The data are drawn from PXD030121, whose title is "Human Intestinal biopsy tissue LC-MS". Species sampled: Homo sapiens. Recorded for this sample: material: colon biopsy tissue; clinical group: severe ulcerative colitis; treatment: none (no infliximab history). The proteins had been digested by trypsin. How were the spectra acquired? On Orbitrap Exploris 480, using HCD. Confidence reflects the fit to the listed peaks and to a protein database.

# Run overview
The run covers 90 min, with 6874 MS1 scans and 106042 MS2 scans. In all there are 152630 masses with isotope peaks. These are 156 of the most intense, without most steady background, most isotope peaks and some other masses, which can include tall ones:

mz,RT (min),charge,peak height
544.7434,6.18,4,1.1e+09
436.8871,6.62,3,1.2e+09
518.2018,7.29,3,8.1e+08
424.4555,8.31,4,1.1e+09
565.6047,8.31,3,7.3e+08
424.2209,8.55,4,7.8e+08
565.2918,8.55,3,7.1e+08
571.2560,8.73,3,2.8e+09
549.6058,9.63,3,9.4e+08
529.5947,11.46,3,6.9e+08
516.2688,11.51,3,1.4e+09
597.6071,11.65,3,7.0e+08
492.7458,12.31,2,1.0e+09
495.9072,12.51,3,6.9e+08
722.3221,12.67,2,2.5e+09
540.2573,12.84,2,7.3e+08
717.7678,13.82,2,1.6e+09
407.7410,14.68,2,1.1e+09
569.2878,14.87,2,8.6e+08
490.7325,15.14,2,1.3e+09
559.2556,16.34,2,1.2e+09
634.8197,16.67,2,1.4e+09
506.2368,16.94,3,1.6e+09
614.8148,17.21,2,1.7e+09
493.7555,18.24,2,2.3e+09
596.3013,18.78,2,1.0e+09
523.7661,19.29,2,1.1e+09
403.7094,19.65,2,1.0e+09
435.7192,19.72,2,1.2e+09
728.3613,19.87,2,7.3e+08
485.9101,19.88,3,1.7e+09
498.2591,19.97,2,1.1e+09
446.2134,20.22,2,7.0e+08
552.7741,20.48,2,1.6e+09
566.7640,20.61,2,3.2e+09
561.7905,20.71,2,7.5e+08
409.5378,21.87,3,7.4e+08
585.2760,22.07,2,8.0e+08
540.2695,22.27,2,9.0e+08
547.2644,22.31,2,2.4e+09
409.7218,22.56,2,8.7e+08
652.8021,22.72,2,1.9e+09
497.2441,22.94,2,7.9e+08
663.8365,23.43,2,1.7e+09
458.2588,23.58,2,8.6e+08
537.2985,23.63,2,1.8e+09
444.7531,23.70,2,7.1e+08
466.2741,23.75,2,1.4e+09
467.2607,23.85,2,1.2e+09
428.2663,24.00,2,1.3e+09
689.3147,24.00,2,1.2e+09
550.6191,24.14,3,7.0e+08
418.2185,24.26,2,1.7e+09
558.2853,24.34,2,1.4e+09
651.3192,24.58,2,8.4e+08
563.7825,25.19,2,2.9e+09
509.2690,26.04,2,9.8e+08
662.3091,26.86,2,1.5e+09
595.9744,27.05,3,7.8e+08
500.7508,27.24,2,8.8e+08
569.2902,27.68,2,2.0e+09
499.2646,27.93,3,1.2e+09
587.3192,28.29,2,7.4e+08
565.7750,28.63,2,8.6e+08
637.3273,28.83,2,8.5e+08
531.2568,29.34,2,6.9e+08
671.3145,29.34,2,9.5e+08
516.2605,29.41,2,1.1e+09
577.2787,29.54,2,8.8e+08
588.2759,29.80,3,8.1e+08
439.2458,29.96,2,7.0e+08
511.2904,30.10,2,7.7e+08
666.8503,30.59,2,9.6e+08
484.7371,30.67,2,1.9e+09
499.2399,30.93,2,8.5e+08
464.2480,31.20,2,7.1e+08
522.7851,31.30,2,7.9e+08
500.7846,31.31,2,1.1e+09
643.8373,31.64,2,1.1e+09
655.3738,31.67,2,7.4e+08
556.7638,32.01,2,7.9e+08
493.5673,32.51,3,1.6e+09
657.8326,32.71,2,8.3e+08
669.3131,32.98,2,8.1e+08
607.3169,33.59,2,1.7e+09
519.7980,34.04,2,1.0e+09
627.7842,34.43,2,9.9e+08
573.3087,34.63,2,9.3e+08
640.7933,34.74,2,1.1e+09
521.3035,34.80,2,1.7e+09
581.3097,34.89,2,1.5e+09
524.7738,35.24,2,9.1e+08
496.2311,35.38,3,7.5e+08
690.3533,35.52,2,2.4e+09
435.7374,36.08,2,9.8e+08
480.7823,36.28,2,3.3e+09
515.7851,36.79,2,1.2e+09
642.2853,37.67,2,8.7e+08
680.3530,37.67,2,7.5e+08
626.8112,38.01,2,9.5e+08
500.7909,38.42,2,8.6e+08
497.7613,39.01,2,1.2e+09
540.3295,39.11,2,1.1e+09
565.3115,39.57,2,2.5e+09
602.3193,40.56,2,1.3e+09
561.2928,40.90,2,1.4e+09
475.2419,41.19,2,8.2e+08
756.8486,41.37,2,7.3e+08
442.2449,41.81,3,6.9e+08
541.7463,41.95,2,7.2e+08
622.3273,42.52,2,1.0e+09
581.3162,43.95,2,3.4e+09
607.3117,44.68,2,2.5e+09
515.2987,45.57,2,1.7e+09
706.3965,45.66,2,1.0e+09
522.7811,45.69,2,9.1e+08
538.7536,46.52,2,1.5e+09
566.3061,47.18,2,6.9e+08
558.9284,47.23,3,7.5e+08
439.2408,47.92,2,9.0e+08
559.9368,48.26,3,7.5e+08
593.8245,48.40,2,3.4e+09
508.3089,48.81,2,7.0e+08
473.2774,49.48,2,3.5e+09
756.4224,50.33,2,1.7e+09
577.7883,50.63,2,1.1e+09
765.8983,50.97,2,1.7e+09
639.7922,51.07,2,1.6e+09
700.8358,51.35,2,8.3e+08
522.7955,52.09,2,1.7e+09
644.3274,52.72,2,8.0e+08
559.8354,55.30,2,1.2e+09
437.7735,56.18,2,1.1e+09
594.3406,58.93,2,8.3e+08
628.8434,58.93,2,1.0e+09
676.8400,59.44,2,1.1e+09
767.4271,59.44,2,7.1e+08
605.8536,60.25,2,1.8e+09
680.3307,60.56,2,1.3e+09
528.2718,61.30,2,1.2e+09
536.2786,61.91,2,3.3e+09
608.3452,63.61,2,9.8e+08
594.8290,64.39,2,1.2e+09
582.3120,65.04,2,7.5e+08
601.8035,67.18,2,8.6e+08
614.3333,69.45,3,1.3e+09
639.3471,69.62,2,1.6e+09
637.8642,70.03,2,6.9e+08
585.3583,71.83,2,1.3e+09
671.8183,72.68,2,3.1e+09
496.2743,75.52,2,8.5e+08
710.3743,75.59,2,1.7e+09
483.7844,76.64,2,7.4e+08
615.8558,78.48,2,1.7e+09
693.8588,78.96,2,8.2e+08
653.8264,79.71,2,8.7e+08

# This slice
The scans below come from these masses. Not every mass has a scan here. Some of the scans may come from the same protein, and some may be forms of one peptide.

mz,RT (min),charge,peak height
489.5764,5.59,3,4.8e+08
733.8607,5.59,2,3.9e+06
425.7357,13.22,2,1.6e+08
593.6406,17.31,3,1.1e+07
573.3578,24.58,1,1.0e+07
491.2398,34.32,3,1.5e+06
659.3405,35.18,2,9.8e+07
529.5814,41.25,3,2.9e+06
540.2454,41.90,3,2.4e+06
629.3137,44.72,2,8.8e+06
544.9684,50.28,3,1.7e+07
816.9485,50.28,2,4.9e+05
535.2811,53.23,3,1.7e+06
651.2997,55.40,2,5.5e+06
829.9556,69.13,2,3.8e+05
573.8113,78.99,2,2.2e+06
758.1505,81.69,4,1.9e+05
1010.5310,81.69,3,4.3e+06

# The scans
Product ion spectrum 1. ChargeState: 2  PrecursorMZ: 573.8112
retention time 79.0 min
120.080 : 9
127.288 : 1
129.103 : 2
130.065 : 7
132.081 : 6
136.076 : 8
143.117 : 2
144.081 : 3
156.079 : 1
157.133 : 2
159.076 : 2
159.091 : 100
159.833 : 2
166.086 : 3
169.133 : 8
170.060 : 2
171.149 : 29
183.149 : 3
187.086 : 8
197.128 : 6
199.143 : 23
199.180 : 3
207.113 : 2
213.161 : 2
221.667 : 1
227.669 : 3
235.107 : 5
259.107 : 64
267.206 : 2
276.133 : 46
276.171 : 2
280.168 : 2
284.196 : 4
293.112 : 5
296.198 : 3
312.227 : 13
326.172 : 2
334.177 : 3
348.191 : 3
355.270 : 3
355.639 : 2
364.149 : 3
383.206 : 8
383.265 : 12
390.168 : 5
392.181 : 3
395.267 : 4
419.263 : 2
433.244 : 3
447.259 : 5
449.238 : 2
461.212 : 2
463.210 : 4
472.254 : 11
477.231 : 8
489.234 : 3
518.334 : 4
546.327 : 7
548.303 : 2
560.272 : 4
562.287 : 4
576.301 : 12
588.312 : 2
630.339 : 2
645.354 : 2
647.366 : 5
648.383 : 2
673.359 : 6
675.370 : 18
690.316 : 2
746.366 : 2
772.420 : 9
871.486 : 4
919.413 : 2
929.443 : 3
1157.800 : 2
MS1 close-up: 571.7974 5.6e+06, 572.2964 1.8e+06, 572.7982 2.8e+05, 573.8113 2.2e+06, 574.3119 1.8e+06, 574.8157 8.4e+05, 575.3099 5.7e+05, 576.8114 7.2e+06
Fragment annotation:
* 276.133 = y_2+ +WA
* 472.254 = y_4+ +PV
* 199.143 = b_2+ +VV
* 312.227 = b_3+ +L
* 383.265 = b_4+ +A
* 546.327 = b_5+ +Y
* 675.370 = b_6+ +E
* 772.420 = b_7+ +P
* 871.486 = b_8+ +V
* 171.149 = a_2+
* 355.270 = a_4+
* 518.334 = a_5+
* 169.133 = internal PV-CO
* 197.128 = internal PV
* 207.113 = internal AY-CO
* 213.161 = internal VL
* 235.107 = internal AY
* 284.196 = internal VLA
* 293.112 = internal YE
* 326.172 = internal EPV
* 348.191 = internal LAY
* 364.149 = internal AYE
* 383.206 = internal PVW
* 390.168 = internal YEP
* 447.259 = internal VLAY
* 477.231 = internal LAYE
* 489.234 = internal YEPV
* 136.076 = imm Y
* 159.091 = imm W
Shortlist:
  VVLAYEPVWA (99%)

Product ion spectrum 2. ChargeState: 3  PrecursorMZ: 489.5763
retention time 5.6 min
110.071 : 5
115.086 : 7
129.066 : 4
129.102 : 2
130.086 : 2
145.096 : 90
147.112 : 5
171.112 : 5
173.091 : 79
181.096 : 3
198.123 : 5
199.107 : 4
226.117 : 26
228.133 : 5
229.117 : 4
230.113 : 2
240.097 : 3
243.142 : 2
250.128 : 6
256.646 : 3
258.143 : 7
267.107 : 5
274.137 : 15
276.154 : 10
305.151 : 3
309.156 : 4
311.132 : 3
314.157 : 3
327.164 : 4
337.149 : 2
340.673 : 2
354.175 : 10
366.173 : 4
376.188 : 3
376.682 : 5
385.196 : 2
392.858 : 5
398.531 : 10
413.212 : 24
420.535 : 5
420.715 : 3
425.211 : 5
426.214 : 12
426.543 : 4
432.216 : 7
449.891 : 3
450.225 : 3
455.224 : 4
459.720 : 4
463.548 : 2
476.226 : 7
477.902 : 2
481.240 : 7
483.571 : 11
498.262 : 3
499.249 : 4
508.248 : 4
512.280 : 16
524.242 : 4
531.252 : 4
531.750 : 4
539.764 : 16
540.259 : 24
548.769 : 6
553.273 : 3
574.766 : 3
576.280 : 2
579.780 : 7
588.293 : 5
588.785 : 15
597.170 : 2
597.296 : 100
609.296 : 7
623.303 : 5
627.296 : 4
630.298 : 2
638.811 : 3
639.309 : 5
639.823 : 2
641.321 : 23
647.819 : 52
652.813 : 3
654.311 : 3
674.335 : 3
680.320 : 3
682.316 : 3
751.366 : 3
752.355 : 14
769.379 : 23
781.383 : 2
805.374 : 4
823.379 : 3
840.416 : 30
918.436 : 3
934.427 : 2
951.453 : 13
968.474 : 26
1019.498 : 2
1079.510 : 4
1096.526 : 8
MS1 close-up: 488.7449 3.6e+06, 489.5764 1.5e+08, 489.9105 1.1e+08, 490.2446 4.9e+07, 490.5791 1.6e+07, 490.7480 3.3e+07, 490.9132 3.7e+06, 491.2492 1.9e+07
Fragment annotation:
* 147.112 = y_1+ +K
* 276.154 = y_2+ +E
* 413.212 = y_3+ +H
* 512.280 = y_4+ +V
* 256.646 = y_4++
* 641.321 = y_5+ +E
* 769.379 = y_6+ +Q
* 385.196 = y_6++
* 840.416 = y_7+ +A
* 420.715 = y_7++
* 968.474 = y_8+ +Q
* 1096.526 = y_9+ +Q
* 548.769 = y_9++
* 597.296 = y_10++ +P
* 398.531 = y_10+++
* 647.819 = y_11++ +T
* 432.216 = y_11+++
* 173.091 = b_2+ +TA
* 274.137 = b_3+ +T
* 499.249 = b_5+ +PQ
* 129.102 = y_1-H2O+
* 130.086 = y_1-NH3+
* 258.143 = y_2-H2O+
* 751.366 = y_6-H2O+
* 752.355 = y_6-NH3+
* 376.188 = y_6-H2O++
* 376.682 = y_6-NH3++
* 951.453 = y_8-NH3+
* 476.226 = y_8-NH3++
* 1079.510 = y_9-NH3+
* 539.764 = y_9-H2O++
* 540.259 = y_9-NH3++
* 588.293 = y_10-H2O++
* 588.785 = y_10-NH3++
* 638.811 = y_11-H2O++
* 639.309 = y_11-NH3++
* 674.335 = y_12-H2O++
* 481.240 = b_5-H2O+
* 609.296 = b_6-H2O+
* 145.096 = a_2+
* 483.571 = parent-H2O+++
* 171.112 = internal TP-CO
* 181.096 = internal TP-H2O
* 198.123 = internal PQ-CO
* 199.107 = internal TP
* 226.117 = internal PQ
* 229.117 = internal EV
* 267.107 = internal HE
* 309.156 = internal TPQ-H2O
* 327.164 = internal TPQ
* 354.175 = internal PQQ
* 366.173 = internal EVH
* 425.211 = internal PQQA
* 455.224 = internal TPQQ
* 553.273 = internal PQQAQ
* 682.316 = internal PQQAQE
* 110.071 = imm H
Shortlist:
  TATPQQAQEVHEK (99%)

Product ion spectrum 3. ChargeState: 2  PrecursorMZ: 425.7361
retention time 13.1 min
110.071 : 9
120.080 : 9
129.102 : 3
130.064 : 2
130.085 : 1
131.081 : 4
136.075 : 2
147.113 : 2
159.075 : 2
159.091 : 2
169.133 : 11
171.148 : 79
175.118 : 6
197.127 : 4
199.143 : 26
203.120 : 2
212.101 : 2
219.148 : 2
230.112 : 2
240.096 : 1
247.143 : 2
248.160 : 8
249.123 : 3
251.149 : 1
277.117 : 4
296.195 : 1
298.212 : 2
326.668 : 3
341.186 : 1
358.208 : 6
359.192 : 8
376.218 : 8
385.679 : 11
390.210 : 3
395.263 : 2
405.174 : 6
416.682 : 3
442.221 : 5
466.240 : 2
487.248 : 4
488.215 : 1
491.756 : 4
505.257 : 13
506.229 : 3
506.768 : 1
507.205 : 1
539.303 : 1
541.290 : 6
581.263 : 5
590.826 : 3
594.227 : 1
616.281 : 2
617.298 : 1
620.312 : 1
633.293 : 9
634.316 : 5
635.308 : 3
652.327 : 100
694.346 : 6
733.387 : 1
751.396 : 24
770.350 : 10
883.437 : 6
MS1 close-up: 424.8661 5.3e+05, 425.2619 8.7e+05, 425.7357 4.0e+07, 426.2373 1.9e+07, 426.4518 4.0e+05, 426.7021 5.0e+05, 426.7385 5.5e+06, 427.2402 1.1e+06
Fragment annotation:
* 147.113 = y_1+ +K
* 248.160 = y_2+ +T
* 376.218 = y_3+ +Q
* 505.257 = y_4+ +E
* 652.327 = y_5+ +F
* 326.668 = y_5++
* 751.396 = y_6+ +V
* 199.143 = b_2+ +VV
* 129.102 = y_1-H2O+
* 130.085 = y_1-NH3+
* 358.208 = y_3-H2O+
* 359.192 = y_3-NH3+
* 487.248 = y_4-H2O+
* 634.316 = y_5-H2O+
* 733.387 = y_6-H2O+
* 171.148 = a_2+
* 212.101 = internal QT-H2O
* 219.148 = internal VF-CO
* 230.112 = internal QT
* 247.143 = internal VF
* 249.123 = internal FE-CO
* 277.117 = internal FE
* 405.174 = internal FEQ
* 120.080 = imm F
Shortlist:
  VVFEQTK (99%)

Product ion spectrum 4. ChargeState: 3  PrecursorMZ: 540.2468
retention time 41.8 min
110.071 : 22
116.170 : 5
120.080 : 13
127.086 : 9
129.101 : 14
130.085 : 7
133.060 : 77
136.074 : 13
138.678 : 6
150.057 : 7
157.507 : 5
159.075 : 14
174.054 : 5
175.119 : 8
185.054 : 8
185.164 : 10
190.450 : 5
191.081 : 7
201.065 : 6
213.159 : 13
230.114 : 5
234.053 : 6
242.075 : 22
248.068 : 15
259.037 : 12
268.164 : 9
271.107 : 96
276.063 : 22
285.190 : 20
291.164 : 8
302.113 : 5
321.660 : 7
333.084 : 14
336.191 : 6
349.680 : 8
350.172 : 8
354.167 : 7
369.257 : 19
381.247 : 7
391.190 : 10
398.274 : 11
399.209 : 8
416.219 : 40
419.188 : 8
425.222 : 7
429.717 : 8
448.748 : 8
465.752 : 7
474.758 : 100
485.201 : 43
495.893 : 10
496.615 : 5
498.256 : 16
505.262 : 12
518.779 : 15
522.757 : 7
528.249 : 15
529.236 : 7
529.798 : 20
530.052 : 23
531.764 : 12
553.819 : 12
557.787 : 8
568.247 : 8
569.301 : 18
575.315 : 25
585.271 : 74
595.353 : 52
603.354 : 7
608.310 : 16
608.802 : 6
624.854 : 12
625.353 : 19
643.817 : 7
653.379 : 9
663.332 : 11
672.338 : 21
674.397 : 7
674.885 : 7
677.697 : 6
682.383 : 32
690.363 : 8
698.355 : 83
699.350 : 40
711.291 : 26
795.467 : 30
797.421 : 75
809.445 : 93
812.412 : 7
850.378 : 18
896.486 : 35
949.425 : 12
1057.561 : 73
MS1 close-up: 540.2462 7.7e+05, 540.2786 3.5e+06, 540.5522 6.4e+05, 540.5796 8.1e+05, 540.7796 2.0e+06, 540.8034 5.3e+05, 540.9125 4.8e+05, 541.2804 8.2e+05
Fragment annotation:
* 175.119 = y_1+ +R
* 391.190 = y_3+ +SE
* 528.249 = y_4+ +H
* 585.271 = y_5+ +G
* 698.355 = y_6+ +L
* 349.680 = y_6++
* 797.421 = y_7+ +V
* 399.209 = y_7++
* 896.486 = y_8+ +V
* 448.748 = y_8++
* 557.787 = y_9++ +W(diox)
* 608.310 = y_10++ +T
* 643.817 = y_11++ +A
* 672.338 = y_12++ +G
* 276.063 = b_2+ +DC(cam)
* 333.084 = b_3+ +G
* 568.247 = y_5-NH3+
* 663.332 = y_12-H2O++
* 248.068 = a_2+
* 230.114 = internal GAT
* 419.188 = internal TW(diox)V
* 110.071 = imm H
Shortlist:
  DC(cam)GATW(diox)VVLGHSER (90%)

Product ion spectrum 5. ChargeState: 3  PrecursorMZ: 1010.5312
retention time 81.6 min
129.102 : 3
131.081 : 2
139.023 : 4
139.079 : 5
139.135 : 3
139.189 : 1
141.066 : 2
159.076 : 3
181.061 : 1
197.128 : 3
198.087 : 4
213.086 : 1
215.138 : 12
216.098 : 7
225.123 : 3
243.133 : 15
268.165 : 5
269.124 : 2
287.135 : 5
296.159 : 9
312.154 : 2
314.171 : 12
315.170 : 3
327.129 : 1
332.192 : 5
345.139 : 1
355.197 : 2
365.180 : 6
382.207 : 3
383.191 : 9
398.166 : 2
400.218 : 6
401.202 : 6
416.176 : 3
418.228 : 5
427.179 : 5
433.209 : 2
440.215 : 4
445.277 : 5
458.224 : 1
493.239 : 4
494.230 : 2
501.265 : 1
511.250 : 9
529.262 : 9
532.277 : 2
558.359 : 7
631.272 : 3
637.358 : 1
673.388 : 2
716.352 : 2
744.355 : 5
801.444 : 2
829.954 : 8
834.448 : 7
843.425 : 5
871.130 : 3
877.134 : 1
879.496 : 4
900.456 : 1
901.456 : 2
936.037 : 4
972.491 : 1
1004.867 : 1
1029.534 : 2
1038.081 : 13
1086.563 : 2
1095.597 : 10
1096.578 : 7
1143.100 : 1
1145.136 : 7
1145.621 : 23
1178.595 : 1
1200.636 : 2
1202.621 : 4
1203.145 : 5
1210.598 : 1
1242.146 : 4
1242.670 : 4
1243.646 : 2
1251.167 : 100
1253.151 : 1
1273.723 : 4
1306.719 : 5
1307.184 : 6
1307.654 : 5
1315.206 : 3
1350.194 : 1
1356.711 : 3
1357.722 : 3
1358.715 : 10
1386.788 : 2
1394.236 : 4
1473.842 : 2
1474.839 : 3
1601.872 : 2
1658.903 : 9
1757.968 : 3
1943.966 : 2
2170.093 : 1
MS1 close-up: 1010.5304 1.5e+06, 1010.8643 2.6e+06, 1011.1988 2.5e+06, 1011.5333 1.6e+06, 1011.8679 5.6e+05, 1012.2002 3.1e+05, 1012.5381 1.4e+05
Fragment annotation:
* 332.192 = y_3+ +NAK
* 445.277 = y_4+ +I
* 558.359 = y_5+ +I
* 673.388 = y_6+ +D
* 1145.621 = y_10+
* 1273.723 = y_11+ +K
* 637.358 = y_11++
* 1386.788 = y_12+ +L
* 1473.842 = y_13+ +S
* 1601.872 = y_15+ +GA
* 801.444 = y_15++
* 1658.903 = y_16+ +G
* 829.954 = y_16++
* 1757.968 = y_17+ +V
* 879.496 = y_17++
* 936.037 = y_18++ +L
* 1038.081 = y_20++ +GF
* 1095.597 = y_21++ +D
* 1145.136 = y_22++ +V
* 1202.621 = y_23++ +D
* 1251.167 = y_24++ +P
* 1315.206 = y_25++ +Q
* 1358.715 = y_26++ +S
* 1394.236 = y_27++ +A
* 243.133 = b_2+ +EL
* 314.171 = b_3+ +A
* 401.202 = b_4+ +S
* 529.262 = b_5+ +Q
* 129.102 = y_1-H2O+
* 315.170 = y_3-NH3+
* 1242.146 = y_24-H2O++
* 1242.670 = y_24-NH3++
* 1350.194 = y_26-NH3++
* 225.123 = b_2-H2O+
* 296.159 = b_3-H2O+
* 383.191 = b_4-H2O+
* 511.250 = b_5-H2O+
* 215.138 = a_2+
* 501.265 = a_5+
* 1004.867 = parent-NH3+++
* 131.081 = internal AS-CO
* 141.066 = internal AS-H2O
* 159.076 = internal AS
* 198.087 = internal SQ-H2O
* 213.086 = internal PD
* 216.098 = internal SQ
* 269.124 = internal ASQ-H2O
* 287.135 = internal ASQ
* 312.154 = internal PDV
* 355.197 = internal KPE
* 400.218 = internal LASQ
* 427.179 = internal PDVD
* 433.209 = internal DGFL
* 440.215 = internal QPDV
* 631.272 = internal PDVDGF
Shortlist:
  ELASQPDVDGFLVGGASLKPEFVDIINAK (99%)

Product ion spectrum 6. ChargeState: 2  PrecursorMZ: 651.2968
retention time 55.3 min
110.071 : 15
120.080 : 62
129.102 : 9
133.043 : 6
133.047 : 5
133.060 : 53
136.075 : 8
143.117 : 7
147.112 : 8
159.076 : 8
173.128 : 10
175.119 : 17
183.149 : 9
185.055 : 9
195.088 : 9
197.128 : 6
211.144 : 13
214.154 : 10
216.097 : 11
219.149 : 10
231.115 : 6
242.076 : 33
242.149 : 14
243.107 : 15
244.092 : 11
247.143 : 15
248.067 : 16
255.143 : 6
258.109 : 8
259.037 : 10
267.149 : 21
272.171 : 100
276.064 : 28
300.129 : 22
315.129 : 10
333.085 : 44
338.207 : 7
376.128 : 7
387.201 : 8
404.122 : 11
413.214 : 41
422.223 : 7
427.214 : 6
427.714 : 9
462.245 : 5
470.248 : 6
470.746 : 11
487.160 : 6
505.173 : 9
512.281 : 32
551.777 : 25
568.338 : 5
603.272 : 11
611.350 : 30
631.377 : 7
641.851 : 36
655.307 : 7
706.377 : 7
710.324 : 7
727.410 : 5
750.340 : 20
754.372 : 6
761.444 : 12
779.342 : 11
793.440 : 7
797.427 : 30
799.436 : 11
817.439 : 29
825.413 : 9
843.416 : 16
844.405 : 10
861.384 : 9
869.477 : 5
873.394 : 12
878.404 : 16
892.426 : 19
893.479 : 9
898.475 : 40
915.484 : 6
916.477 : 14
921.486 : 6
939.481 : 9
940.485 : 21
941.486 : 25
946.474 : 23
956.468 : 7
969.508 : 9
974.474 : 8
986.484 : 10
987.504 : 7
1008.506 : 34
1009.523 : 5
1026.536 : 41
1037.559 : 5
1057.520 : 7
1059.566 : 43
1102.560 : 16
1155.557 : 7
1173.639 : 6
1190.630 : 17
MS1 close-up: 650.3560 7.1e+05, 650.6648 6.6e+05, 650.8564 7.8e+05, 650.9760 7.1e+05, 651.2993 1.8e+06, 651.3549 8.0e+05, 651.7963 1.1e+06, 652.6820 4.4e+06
Fragment annotation:
* 243.107 = y_2+ +HS
* 300.129 = y_3+ +G
* 413.214 = y_4+ +L
* 512.281 = y_5+ +V
* 611.350 = y_6+ +V
* 797.427 = y_7+ +W
* 898.475 = y_8+ +T
* 969.508 = y_9+ +A
* 1026.536 = y_10+ +G
* 276.064 = b_2+ +DC(cam)
* 333.085 = b_3+ +G
* 404.122 = b_4+ +A
* 505.173 = b_5+ +T
* 487.160 = b_5-H2O+
* 248.067 = a_2+
* 376.128 = a_4+
* 387.201 = internal TWV
* 110.071 = imm H
* 133.043 = imm C(cam)
Shortlist:
  DC(cam)GATWVVLGHS (99%)

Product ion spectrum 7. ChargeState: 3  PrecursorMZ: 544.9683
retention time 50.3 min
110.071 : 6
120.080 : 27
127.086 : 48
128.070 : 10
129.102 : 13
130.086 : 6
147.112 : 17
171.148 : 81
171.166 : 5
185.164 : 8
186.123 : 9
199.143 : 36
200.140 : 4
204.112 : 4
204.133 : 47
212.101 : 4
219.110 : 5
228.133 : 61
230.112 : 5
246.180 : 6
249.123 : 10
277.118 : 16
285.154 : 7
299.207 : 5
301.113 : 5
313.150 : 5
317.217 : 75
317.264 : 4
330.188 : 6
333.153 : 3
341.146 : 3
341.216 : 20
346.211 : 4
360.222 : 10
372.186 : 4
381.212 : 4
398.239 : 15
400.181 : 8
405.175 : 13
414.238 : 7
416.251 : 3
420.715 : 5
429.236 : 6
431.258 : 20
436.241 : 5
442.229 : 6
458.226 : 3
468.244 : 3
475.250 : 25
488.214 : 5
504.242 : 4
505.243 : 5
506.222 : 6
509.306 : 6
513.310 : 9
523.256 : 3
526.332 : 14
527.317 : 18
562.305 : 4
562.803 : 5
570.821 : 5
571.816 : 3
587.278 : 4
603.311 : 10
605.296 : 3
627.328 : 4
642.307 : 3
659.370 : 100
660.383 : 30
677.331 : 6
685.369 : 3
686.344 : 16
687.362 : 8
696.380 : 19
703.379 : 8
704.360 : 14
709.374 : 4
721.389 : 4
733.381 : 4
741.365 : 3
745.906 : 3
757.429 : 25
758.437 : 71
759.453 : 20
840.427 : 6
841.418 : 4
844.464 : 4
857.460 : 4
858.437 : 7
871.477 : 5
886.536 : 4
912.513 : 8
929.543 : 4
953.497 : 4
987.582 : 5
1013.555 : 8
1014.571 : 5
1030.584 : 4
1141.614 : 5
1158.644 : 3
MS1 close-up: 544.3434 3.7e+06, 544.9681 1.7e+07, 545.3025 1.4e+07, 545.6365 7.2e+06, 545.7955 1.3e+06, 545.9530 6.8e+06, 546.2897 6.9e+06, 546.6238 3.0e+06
Relative to scan 3, this peptide measures about 782.43 Da heavier. The peaks in common include that scan's b_2+ and y_1+. Shifted by that mass: that scan's y_2+ to 1030.584 (y_9+ here).
Fragment annotation:
* 147.112 = y_1+ +K
* 246.180 = y_2+ +V
* 360.222 = y_3+ +N
* 659.370 = y_6+ +IAD
* 330.188 = y_6++
* 758.437 = y_7+ +V
* 929.543 = y_8+ +K(carb)
* 1030.584 = y_9+ +T
* 199.143 = b_2+ +VV
* 346.211 = b_3+ +F
* 475.250 = b_4+ +E
* 603.311 = b_5+ +Q
* 704.360 = b_6+ +T
* 1158.644 = b_10+
* 129.102 = y_1-H2O+
* 130.086 = y_1-NH3+
* 458.226 = y_4-NH3+
* 912.513 = y_8-NH3+
* 1013.555 = y_9-NH3+
* 686.344 = b_6-H2O+
* 858.437 = b_7-NH3+
* 1141.614 = b_10-NH3+
* 570.821 = b_10-H2O++
* 171.148 = a_2+
* 212.101 = internal QT-H2O
* 230.112 = internal QT
* 249.123 = internal FE-CO
* 277.118 = internal FE
* 301.113 = internal ADN
* 400.181 = internal ADNV
* 405.175 = internal FEQ
* 504.242 = internal VFEQ
* 506.222 = internal FEQT
* 120.080 = imm F
Shortlist:
  VVFEQTK(carb)VIADNVK (90%)

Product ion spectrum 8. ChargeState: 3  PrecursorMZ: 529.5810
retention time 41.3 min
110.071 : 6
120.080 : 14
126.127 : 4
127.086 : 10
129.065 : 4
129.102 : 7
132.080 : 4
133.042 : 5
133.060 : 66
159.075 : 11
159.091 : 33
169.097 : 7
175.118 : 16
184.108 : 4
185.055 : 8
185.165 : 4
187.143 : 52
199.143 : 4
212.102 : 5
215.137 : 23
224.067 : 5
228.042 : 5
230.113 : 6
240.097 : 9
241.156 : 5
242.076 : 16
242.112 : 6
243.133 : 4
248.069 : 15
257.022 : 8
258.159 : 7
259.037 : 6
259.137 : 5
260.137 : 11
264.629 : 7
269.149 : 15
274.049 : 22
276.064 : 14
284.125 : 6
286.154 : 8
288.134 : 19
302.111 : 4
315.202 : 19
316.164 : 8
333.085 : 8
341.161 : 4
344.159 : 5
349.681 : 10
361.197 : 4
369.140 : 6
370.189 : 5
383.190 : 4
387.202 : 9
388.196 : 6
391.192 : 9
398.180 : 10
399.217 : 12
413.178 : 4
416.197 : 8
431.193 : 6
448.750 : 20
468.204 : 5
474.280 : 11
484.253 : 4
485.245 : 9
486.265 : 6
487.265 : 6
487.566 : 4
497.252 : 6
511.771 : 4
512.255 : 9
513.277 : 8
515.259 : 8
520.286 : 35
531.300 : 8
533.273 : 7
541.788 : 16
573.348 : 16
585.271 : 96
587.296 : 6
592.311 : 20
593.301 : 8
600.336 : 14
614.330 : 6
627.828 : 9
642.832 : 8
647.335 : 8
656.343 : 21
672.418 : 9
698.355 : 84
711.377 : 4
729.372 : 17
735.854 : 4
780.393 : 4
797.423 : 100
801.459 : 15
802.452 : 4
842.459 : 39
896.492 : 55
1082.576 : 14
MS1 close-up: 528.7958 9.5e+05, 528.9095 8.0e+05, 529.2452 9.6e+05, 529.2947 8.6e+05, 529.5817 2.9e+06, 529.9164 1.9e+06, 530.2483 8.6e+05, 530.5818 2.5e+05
Against scan 4, the neutral mass is about 32.00 Da lighter. Shared peaks include that scan's y_3+, y_5+, y_6+, y_6++, y_7+, y_7++, y_8+ and y_8++. Moved by the same mass, divided by the ion's charge: scan 4's y_9++ to 541.788, y_10++ to 592.311, y_11++ to 627.828, y_12++ to 656.343.
Fragment annotation:
* 175.118 = y_1+ +R
* 391.192 = y_3+ +SE
* 264.629 = y_4++ +H
* 585.271 = y_5+ +G
* 698.355 = y_6+ +L
* 349.681 = y_6++
* 797.423 = y_7+ +V
* 399.217 = y_7++
* 896.492 = y_8+ +V
* 448.750 = y_8++
* 1082.576 = y_9+ +W
* 541.788 = y_9++
* 592.311 = y_10++ +T
* 627.828 = y_11++ +A
* 656.343 = y_12++ +G
* 276.064 = b_2+ +DC(cam)
* 333.085 = b_3+ +G
* 780.393 = y_7-NH3+
* 533.273 = y_9-NH3++
* 647.335 = y_12-H2O++
* 248.069 = a_2+
* 129.065 = internal GA
* 199.143 = internal VV
* 212.102 = internal GAT-H2O
* 230.113 = internal GAT
* 258.159 = internal WV-CO
* 260.137 = internal TW-CO
* 286.154 = internal WV
* 288.134 = internal TW
* 387.202 = internal TWV
* 110.071 = imm H
* 133.042 = imm C(cam)
* 159.091 = imm W
Shortlist:
  DC(cam)GATWVVLGHSER (99%)

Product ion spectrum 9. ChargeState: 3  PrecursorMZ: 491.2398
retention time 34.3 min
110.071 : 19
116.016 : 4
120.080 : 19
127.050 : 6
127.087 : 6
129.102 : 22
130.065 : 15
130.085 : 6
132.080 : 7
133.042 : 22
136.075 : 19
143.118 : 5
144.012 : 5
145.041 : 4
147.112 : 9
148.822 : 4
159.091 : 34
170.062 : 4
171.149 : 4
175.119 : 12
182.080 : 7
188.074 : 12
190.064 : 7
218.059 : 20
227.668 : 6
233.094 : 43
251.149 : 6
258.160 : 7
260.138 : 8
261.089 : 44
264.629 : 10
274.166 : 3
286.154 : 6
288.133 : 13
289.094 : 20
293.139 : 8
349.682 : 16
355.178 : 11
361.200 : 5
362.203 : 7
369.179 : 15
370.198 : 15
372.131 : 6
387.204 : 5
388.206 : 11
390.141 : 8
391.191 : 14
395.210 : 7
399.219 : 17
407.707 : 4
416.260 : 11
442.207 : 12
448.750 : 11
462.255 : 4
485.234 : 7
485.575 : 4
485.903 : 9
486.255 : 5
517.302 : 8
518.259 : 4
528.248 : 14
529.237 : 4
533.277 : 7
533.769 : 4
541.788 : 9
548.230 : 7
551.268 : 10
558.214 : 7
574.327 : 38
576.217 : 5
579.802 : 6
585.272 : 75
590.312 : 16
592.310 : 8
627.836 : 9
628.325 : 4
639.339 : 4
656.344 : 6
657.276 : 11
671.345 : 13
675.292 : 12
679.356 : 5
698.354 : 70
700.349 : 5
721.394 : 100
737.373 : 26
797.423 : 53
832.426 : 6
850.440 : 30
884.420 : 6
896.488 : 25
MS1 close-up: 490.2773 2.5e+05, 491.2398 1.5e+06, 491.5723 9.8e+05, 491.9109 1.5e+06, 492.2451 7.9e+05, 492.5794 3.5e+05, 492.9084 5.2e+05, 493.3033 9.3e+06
Against scan 8, this peptide measures about 115.02 Da lighter. Recurring here: scan 8's y_7+, y_7++, y_8+, y_8++, y_9++, y_10++, y_11++ and y_12++. Moved by the same mass: that scan's b_3+ to 218.059 (b_2+ here).
Fragment annotation:
* 175.119 = y_1+ +R
* 391.191 = y_3+ +SE
* 528.248 = y_4+ +H
* 264.629 = y_4++
* 585.272 = y_5+ +G
* 293.139 = y_5++
* 698.354 = y_6+ +L
* 349.682 = y_6++
* 797.423 = y_7+ +V
* 399.219 = y_7++
* 896.488 = y_8+ +V
* 448.750 = y_8++
* 541.788 = y_9++ +W
* 592.310 = y_10++ +T
* 395.210 = y_10+++
* 627.836 = y_11++ +A
* 656.344 = y_12++ +G
* 218.059 = b_2+ +C(cam)G
* 289.094 = b_3+ +A
* 390.141 = b_4+ +T
* 576.217 = b_5+ +W
* 675.292 = b_6+ +V
* 286.154 = y_2-H2O+
* 533.277 = y_9-NH3++
* 372.131 = b_4-H2O+
* 558.214 = b_5-H2O+
* 657.276 = b_6-H2O+
* 133.042 = a_1+
* 190.064 = a_2+
* 548.230 = a_5+
* 485.234 = parent-H2O+++
* 260.138 = internal TW-CO
* 288.133 = internal TW
* 387.204 = internal TWV
* 110.071 = imm H
* 159.091 = imm W
Shortlist:
  C(cam)GATWVVLGHSER (99%)

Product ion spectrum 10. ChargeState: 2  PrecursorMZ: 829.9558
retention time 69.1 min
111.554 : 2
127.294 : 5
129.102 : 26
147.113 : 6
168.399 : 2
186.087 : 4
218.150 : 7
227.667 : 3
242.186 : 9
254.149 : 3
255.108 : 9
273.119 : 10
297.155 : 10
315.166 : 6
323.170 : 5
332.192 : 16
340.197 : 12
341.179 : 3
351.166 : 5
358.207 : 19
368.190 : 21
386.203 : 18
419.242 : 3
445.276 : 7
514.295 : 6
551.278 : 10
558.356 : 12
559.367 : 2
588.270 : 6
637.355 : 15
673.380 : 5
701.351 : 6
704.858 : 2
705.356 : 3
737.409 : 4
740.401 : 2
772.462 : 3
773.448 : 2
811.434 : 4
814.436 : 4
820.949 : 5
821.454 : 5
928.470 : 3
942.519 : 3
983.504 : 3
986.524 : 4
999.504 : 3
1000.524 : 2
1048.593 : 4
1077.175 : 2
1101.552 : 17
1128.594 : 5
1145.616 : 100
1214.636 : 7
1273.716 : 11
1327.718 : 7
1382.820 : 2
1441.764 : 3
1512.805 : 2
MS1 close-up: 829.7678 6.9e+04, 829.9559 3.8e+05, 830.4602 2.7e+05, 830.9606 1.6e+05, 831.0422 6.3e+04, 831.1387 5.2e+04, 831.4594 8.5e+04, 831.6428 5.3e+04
Relative to scan 5, the neutral mass is about 1370.67 Da lighter. Recurring here: that scan's y_3+, y_4+, y_5+, y_6+, y_10+, y_11+ and y_11++.
Fragment annotation:
* 147.113 = y_1+ +K
* 218.150 = y_2+ +A
* 332.192 = y_3+ +N
* 445.276 = y_4+ +I
* 558.356 = y_5+ +I
* 673.380 = y_6+ +D
* 772.462 = y_7+ +V
* 1145.616 = y_10+ +PEF
* 1273.716 = y_11+ +K
* 637.355 = y_11++
* 737.409 = y_13++ +SL
* 186.087 = b_3+ +GGA
* 273.119 = b_4+ +S
* 386.203 = b_5+ +L
* 514.295 = b_6+ +K
* 740.401 = b_8+ +PE
* 986.524 = b_10+ +FV
* 1101.552 = b_11+ +D
* 551.278 = b_11++
* 1214.636 = b_12+ +I
* 1327.718 = b_13+ +I
* 1441.764 = b_14+ +N
* 1512.805 = b_15+ +A
* 129.102 = y_1-H2O+
* 315.166 = y_3-NH3+
* 1128.594 = y_10-NH3+
* 255.108 = b_4-H2O+
* 368.190 = b_5-H2O+
* 358.207 = a_5+
* 820.949 = parent-H2O++
* 821.454 = parent-NH3++
* 242.186 = internal LK
* 701.351 = internal PEFVDI
Shortlist:
  GGASLKPEFVDIINAK (99%)

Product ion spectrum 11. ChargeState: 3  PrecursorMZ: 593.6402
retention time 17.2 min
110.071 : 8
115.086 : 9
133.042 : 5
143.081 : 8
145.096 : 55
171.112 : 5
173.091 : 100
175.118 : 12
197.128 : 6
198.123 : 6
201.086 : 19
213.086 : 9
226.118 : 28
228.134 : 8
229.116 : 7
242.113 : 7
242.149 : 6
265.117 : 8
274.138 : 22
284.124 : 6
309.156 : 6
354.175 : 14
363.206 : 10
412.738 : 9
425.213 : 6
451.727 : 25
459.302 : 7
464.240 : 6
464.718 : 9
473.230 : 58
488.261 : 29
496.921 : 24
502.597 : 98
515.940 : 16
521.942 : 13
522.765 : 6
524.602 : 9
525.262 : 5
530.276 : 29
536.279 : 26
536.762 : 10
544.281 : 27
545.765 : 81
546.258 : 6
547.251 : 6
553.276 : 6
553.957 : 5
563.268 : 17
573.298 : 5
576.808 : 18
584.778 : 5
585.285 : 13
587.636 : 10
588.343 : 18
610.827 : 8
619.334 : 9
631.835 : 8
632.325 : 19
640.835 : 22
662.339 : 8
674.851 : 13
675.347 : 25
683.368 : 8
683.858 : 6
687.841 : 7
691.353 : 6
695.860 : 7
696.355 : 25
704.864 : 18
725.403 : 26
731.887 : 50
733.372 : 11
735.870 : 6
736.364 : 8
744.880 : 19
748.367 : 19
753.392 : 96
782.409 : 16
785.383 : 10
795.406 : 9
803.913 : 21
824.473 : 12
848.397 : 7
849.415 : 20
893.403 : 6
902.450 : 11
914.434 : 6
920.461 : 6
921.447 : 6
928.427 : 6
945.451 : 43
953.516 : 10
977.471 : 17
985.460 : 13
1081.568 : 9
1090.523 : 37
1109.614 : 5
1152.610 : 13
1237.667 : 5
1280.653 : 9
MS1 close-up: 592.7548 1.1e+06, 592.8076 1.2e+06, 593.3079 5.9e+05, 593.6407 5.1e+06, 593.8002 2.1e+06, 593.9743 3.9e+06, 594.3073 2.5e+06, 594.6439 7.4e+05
Compared with scan 2, the neutral mass is about 312.19 Da heavier. Recurring here: scan 2's b_2+ and b_3+. Shifted by that mass, divided by the ion's charge: that scan's y_1+ to 459.302 (y_3+ here), y_2+ to 588.343 (y_4+ here), y_3+ to 725.403 (y_5+ here), y_4+ to 824.473 (y_6+ here), y_4++ to 412.738 (y_6++ here).
Fragment annotation:
* 175.118 = y_1+ +R
* 459.302 = y_3+ +K(carb)L
* 588.343 = y_4+ +E
* 725.403 = y_5+ +H
* 363.206 = y_5++
* 824.473 = y_6+ +V
* 412.738 = y_6++
* 953.516 = y_7+ +E
* 1081.568 = y_8+ +Q
* 1152.610 = y_9+ +A
* 576.808 = y_9++
* 1280.653 = y_10+ +Q
* 640.835 = y_10++
* 704.864 = y_11++ +Q
* 753.392 = y_12++ +P
* 502.597 = y_12+++
* 803.913 = y_13++ +T
* 536.279 = y_13+++
* 173.091 = b_2+ +TA
* 274.138 = b_3+ +T
* 631.835 = y_10-H2O++
* 632.325 = y_10-NH3++
* 695.860 = y_11-H2O++
* 696.355 = y_11-NH3++
* 744.880 = y_12-NH3++
* 795.406 = y_13-NH3++
* 145.096 = a_2+
* 587.636 = parent-H2O+++
* 354.175 = internal PQQ
* 425.213 = internal PQQA
* 110.071 = imm H
Shortlist:
  TATPQQAQEVHEK(carb)LR (85%)

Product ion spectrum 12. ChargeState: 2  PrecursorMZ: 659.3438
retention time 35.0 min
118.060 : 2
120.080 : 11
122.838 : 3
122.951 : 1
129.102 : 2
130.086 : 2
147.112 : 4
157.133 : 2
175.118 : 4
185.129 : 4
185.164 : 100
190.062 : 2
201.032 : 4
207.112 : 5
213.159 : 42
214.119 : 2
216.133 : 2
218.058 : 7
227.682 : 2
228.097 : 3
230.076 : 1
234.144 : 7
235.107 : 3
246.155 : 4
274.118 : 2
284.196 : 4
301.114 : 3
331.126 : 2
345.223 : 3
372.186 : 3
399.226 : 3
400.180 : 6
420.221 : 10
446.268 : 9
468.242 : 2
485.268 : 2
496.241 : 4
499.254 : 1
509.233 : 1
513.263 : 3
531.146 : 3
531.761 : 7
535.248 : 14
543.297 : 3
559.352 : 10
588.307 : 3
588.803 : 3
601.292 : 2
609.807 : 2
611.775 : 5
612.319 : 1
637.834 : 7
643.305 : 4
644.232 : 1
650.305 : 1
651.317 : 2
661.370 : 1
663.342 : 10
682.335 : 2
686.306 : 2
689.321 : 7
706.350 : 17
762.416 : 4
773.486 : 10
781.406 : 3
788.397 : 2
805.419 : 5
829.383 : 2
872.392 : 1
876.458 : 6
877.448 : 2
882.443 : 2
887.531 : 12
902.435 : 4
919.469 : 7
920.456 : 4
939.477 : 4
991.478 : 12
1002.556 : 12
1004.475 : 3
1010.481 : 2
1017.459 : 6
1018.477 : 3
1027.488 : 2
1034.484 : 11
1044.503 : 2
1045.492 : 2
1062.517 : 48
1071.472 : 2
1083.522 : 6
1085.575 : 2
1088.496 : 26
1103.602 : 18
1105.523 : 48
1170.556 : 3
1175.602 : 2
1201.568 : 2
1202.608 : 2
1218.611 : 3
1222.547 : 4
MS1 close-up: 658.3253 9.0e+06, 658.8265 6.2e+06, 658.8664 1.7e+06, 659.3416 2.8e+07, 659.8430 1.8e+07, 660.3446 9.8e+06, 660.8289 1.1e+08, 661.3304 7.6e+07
Fragment annotation:
* 147.112 = y_1+ +K
* 234.144 = y_2+ +S
* 420.221 = y_3+ +W
* 535.248 = y_4+ +D
* 706.350 = y_5+ +K(carb)
* 805.419 = y_6+ +V
* 919.469 = y_7+ +N
* 1034.484 = y_8+ +D
* 1105.523 = y_9+ +A
* 1218.611 = y_10+ +I
* 609.807 = y_10++
* 213.159 = b_2+ +VI
* 284.196 = b_3+ +A
* 399.226 = b_4+ +D
* 513.263 = b_5+ +N
* 129.102 = y_1-H2O+
* 130.086 = y_1-NH3+
* 216.133 = y_2-H2O+
* 689.321 = y_5-NH3+
* 788.397 = y_6-NH3+
* 902.435 = y_7-NH3+
* 1017.459 = y_8-NH3+
* 509.233 = y_8-NH3++
* 1088.496 = y_9-NH3+
* 1201.568 = y_10-NH3+
* 601.292 = y_10-NH3++
* 496.241 = b_5-NH3+
* 185.164 = a_2+
* 485.268 = a_5+
* 157.133 = internal IA-CO
* 185.129 = internal IA
* 214.119 = internal NV
* 230.076 = internal DN
* 274.118 = internal WS
* 301.114 = internal ADN
* 400.180 = internal ADNV
Shortlist:
  VIADNVK(carb)DWSK (90%)

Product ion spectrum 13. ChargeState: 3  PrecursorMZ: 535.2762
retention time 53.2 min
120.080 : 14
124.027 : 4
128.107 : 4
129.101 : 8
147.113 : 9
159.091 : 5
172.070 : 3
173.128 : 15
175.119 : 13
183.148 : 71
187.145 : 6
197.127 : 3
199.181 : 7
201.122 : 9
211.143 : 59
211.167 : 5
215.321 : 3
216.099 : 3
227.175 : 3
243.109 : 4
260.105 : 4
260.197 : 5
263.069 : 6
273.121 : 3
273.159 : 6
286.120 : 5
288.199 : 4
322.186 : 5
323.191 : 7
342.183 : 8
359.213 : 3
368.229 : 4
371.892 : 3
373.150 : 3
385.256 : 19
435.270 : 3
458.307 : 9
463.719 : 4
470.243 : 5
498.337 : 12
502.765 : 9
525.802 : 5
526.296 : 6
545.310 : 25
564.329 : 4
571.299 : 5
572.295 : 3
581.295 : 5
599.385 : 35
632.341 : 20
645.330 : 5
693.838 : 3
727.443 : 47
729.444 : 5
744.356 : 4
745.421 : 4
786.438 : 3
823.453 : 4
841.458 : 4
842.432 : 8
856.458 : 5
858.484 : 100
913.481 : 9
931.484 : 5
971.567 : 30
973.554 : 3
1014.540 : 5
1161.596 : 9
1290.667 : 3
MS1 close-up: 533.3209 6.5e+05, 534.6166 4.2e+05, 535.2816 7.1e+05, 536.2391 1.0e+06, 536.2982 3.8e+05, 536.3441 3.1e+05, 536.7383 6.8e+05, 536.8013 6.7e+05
Fragment annotation:
* 147.113 = y_1+ +K
* 260.197 = y_2+ +I
* 545.310 = y_5+ +PGM
* 273.159 = y_5++
* 632.341 = y_6+ +S
* 745.421 = y_7+ +I
* 931.484 = y_9+ +GE
* 1161.596 = y_11+ +FT(-h2o)
* 581.295 = y_11++
* 645.330 = y_13++ +GA
* 201.122 = b_2+ +VT
* 129.101 = y_1-H2O+
* 856.458 = y_8-H2O+
* 913.481 = y_9-H2O+
* 572.295 = y_11-H2O++
* 693.838 = y_14-NH3++
* 744.356 = y_15-NH3++
* 173.128 = a_2+
* 243.109 = internal NGA
* 286.120 = internal PGM
* 373.150 = internal SPGM
* 120.080 = imm F
Shortlist:
  VTNGAFT(-h2o)GEISPGMIK (60%)
  VTNGAFTGE(-h2o)ISPGMIK (30%)
Same sequence; the site is what is uncertain.

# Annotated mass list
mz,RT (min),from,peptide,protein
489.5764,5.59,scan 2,TATPQQAQEVHEK,TPI1
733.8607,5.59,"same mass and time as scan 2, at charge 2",TATPQQAQEVHEK,TPI1
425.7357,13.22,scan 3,VVFEQTK,TPI1
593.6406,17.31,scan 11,TATPQQAQEVHEK(carb)LR,TPI1
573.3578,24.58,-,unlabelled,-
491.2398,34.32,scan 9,C(cam)GATWVVLGHSER,TPI1
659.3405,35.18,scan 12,VIADNVK(carb)DWSK,TPI1
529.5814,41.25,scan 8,DC(cam)GATWVVLGHSER,TPI1
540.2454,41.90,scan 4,DC(cam)GATW(diox)VVLGHSER,TPI1
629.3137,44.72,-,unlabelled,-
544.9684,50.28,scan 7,VVFEQTK(carb)VIADNVK,TPI1
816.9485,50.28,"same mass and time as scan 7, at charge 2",VVFEQTK(carb)VIADNVK,TPI1
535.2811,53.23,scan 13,VTNGAFT(-h2o)GEISPGMIK (site uncertain),TPI1
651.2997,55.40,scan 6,DC(cam)GATWVVLGHS,TPI1
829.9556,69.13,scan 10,GGASLKPEFVDIINAK,TPI1
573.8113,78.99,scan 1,VVLAYEPVWA,TPI1
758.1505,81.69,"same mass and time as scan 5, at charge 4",ELASQPDVDGFLVGGASLKPEFVDIINAK,TPI1
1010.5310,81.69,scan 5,ELASQPDVDGFLVGGASLKPEFVDIINAK,TPI1

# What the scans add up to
- Scans 1, 2, 3, 4, 5, 6, 7, 8, 9, 10, 11, 12 and 13: 12 peptides of Triosephosphate isomerase (TPI1, P60174). These scans cover residues 70-99, 143-170, 176-190 and 220-248 of its 249 residues.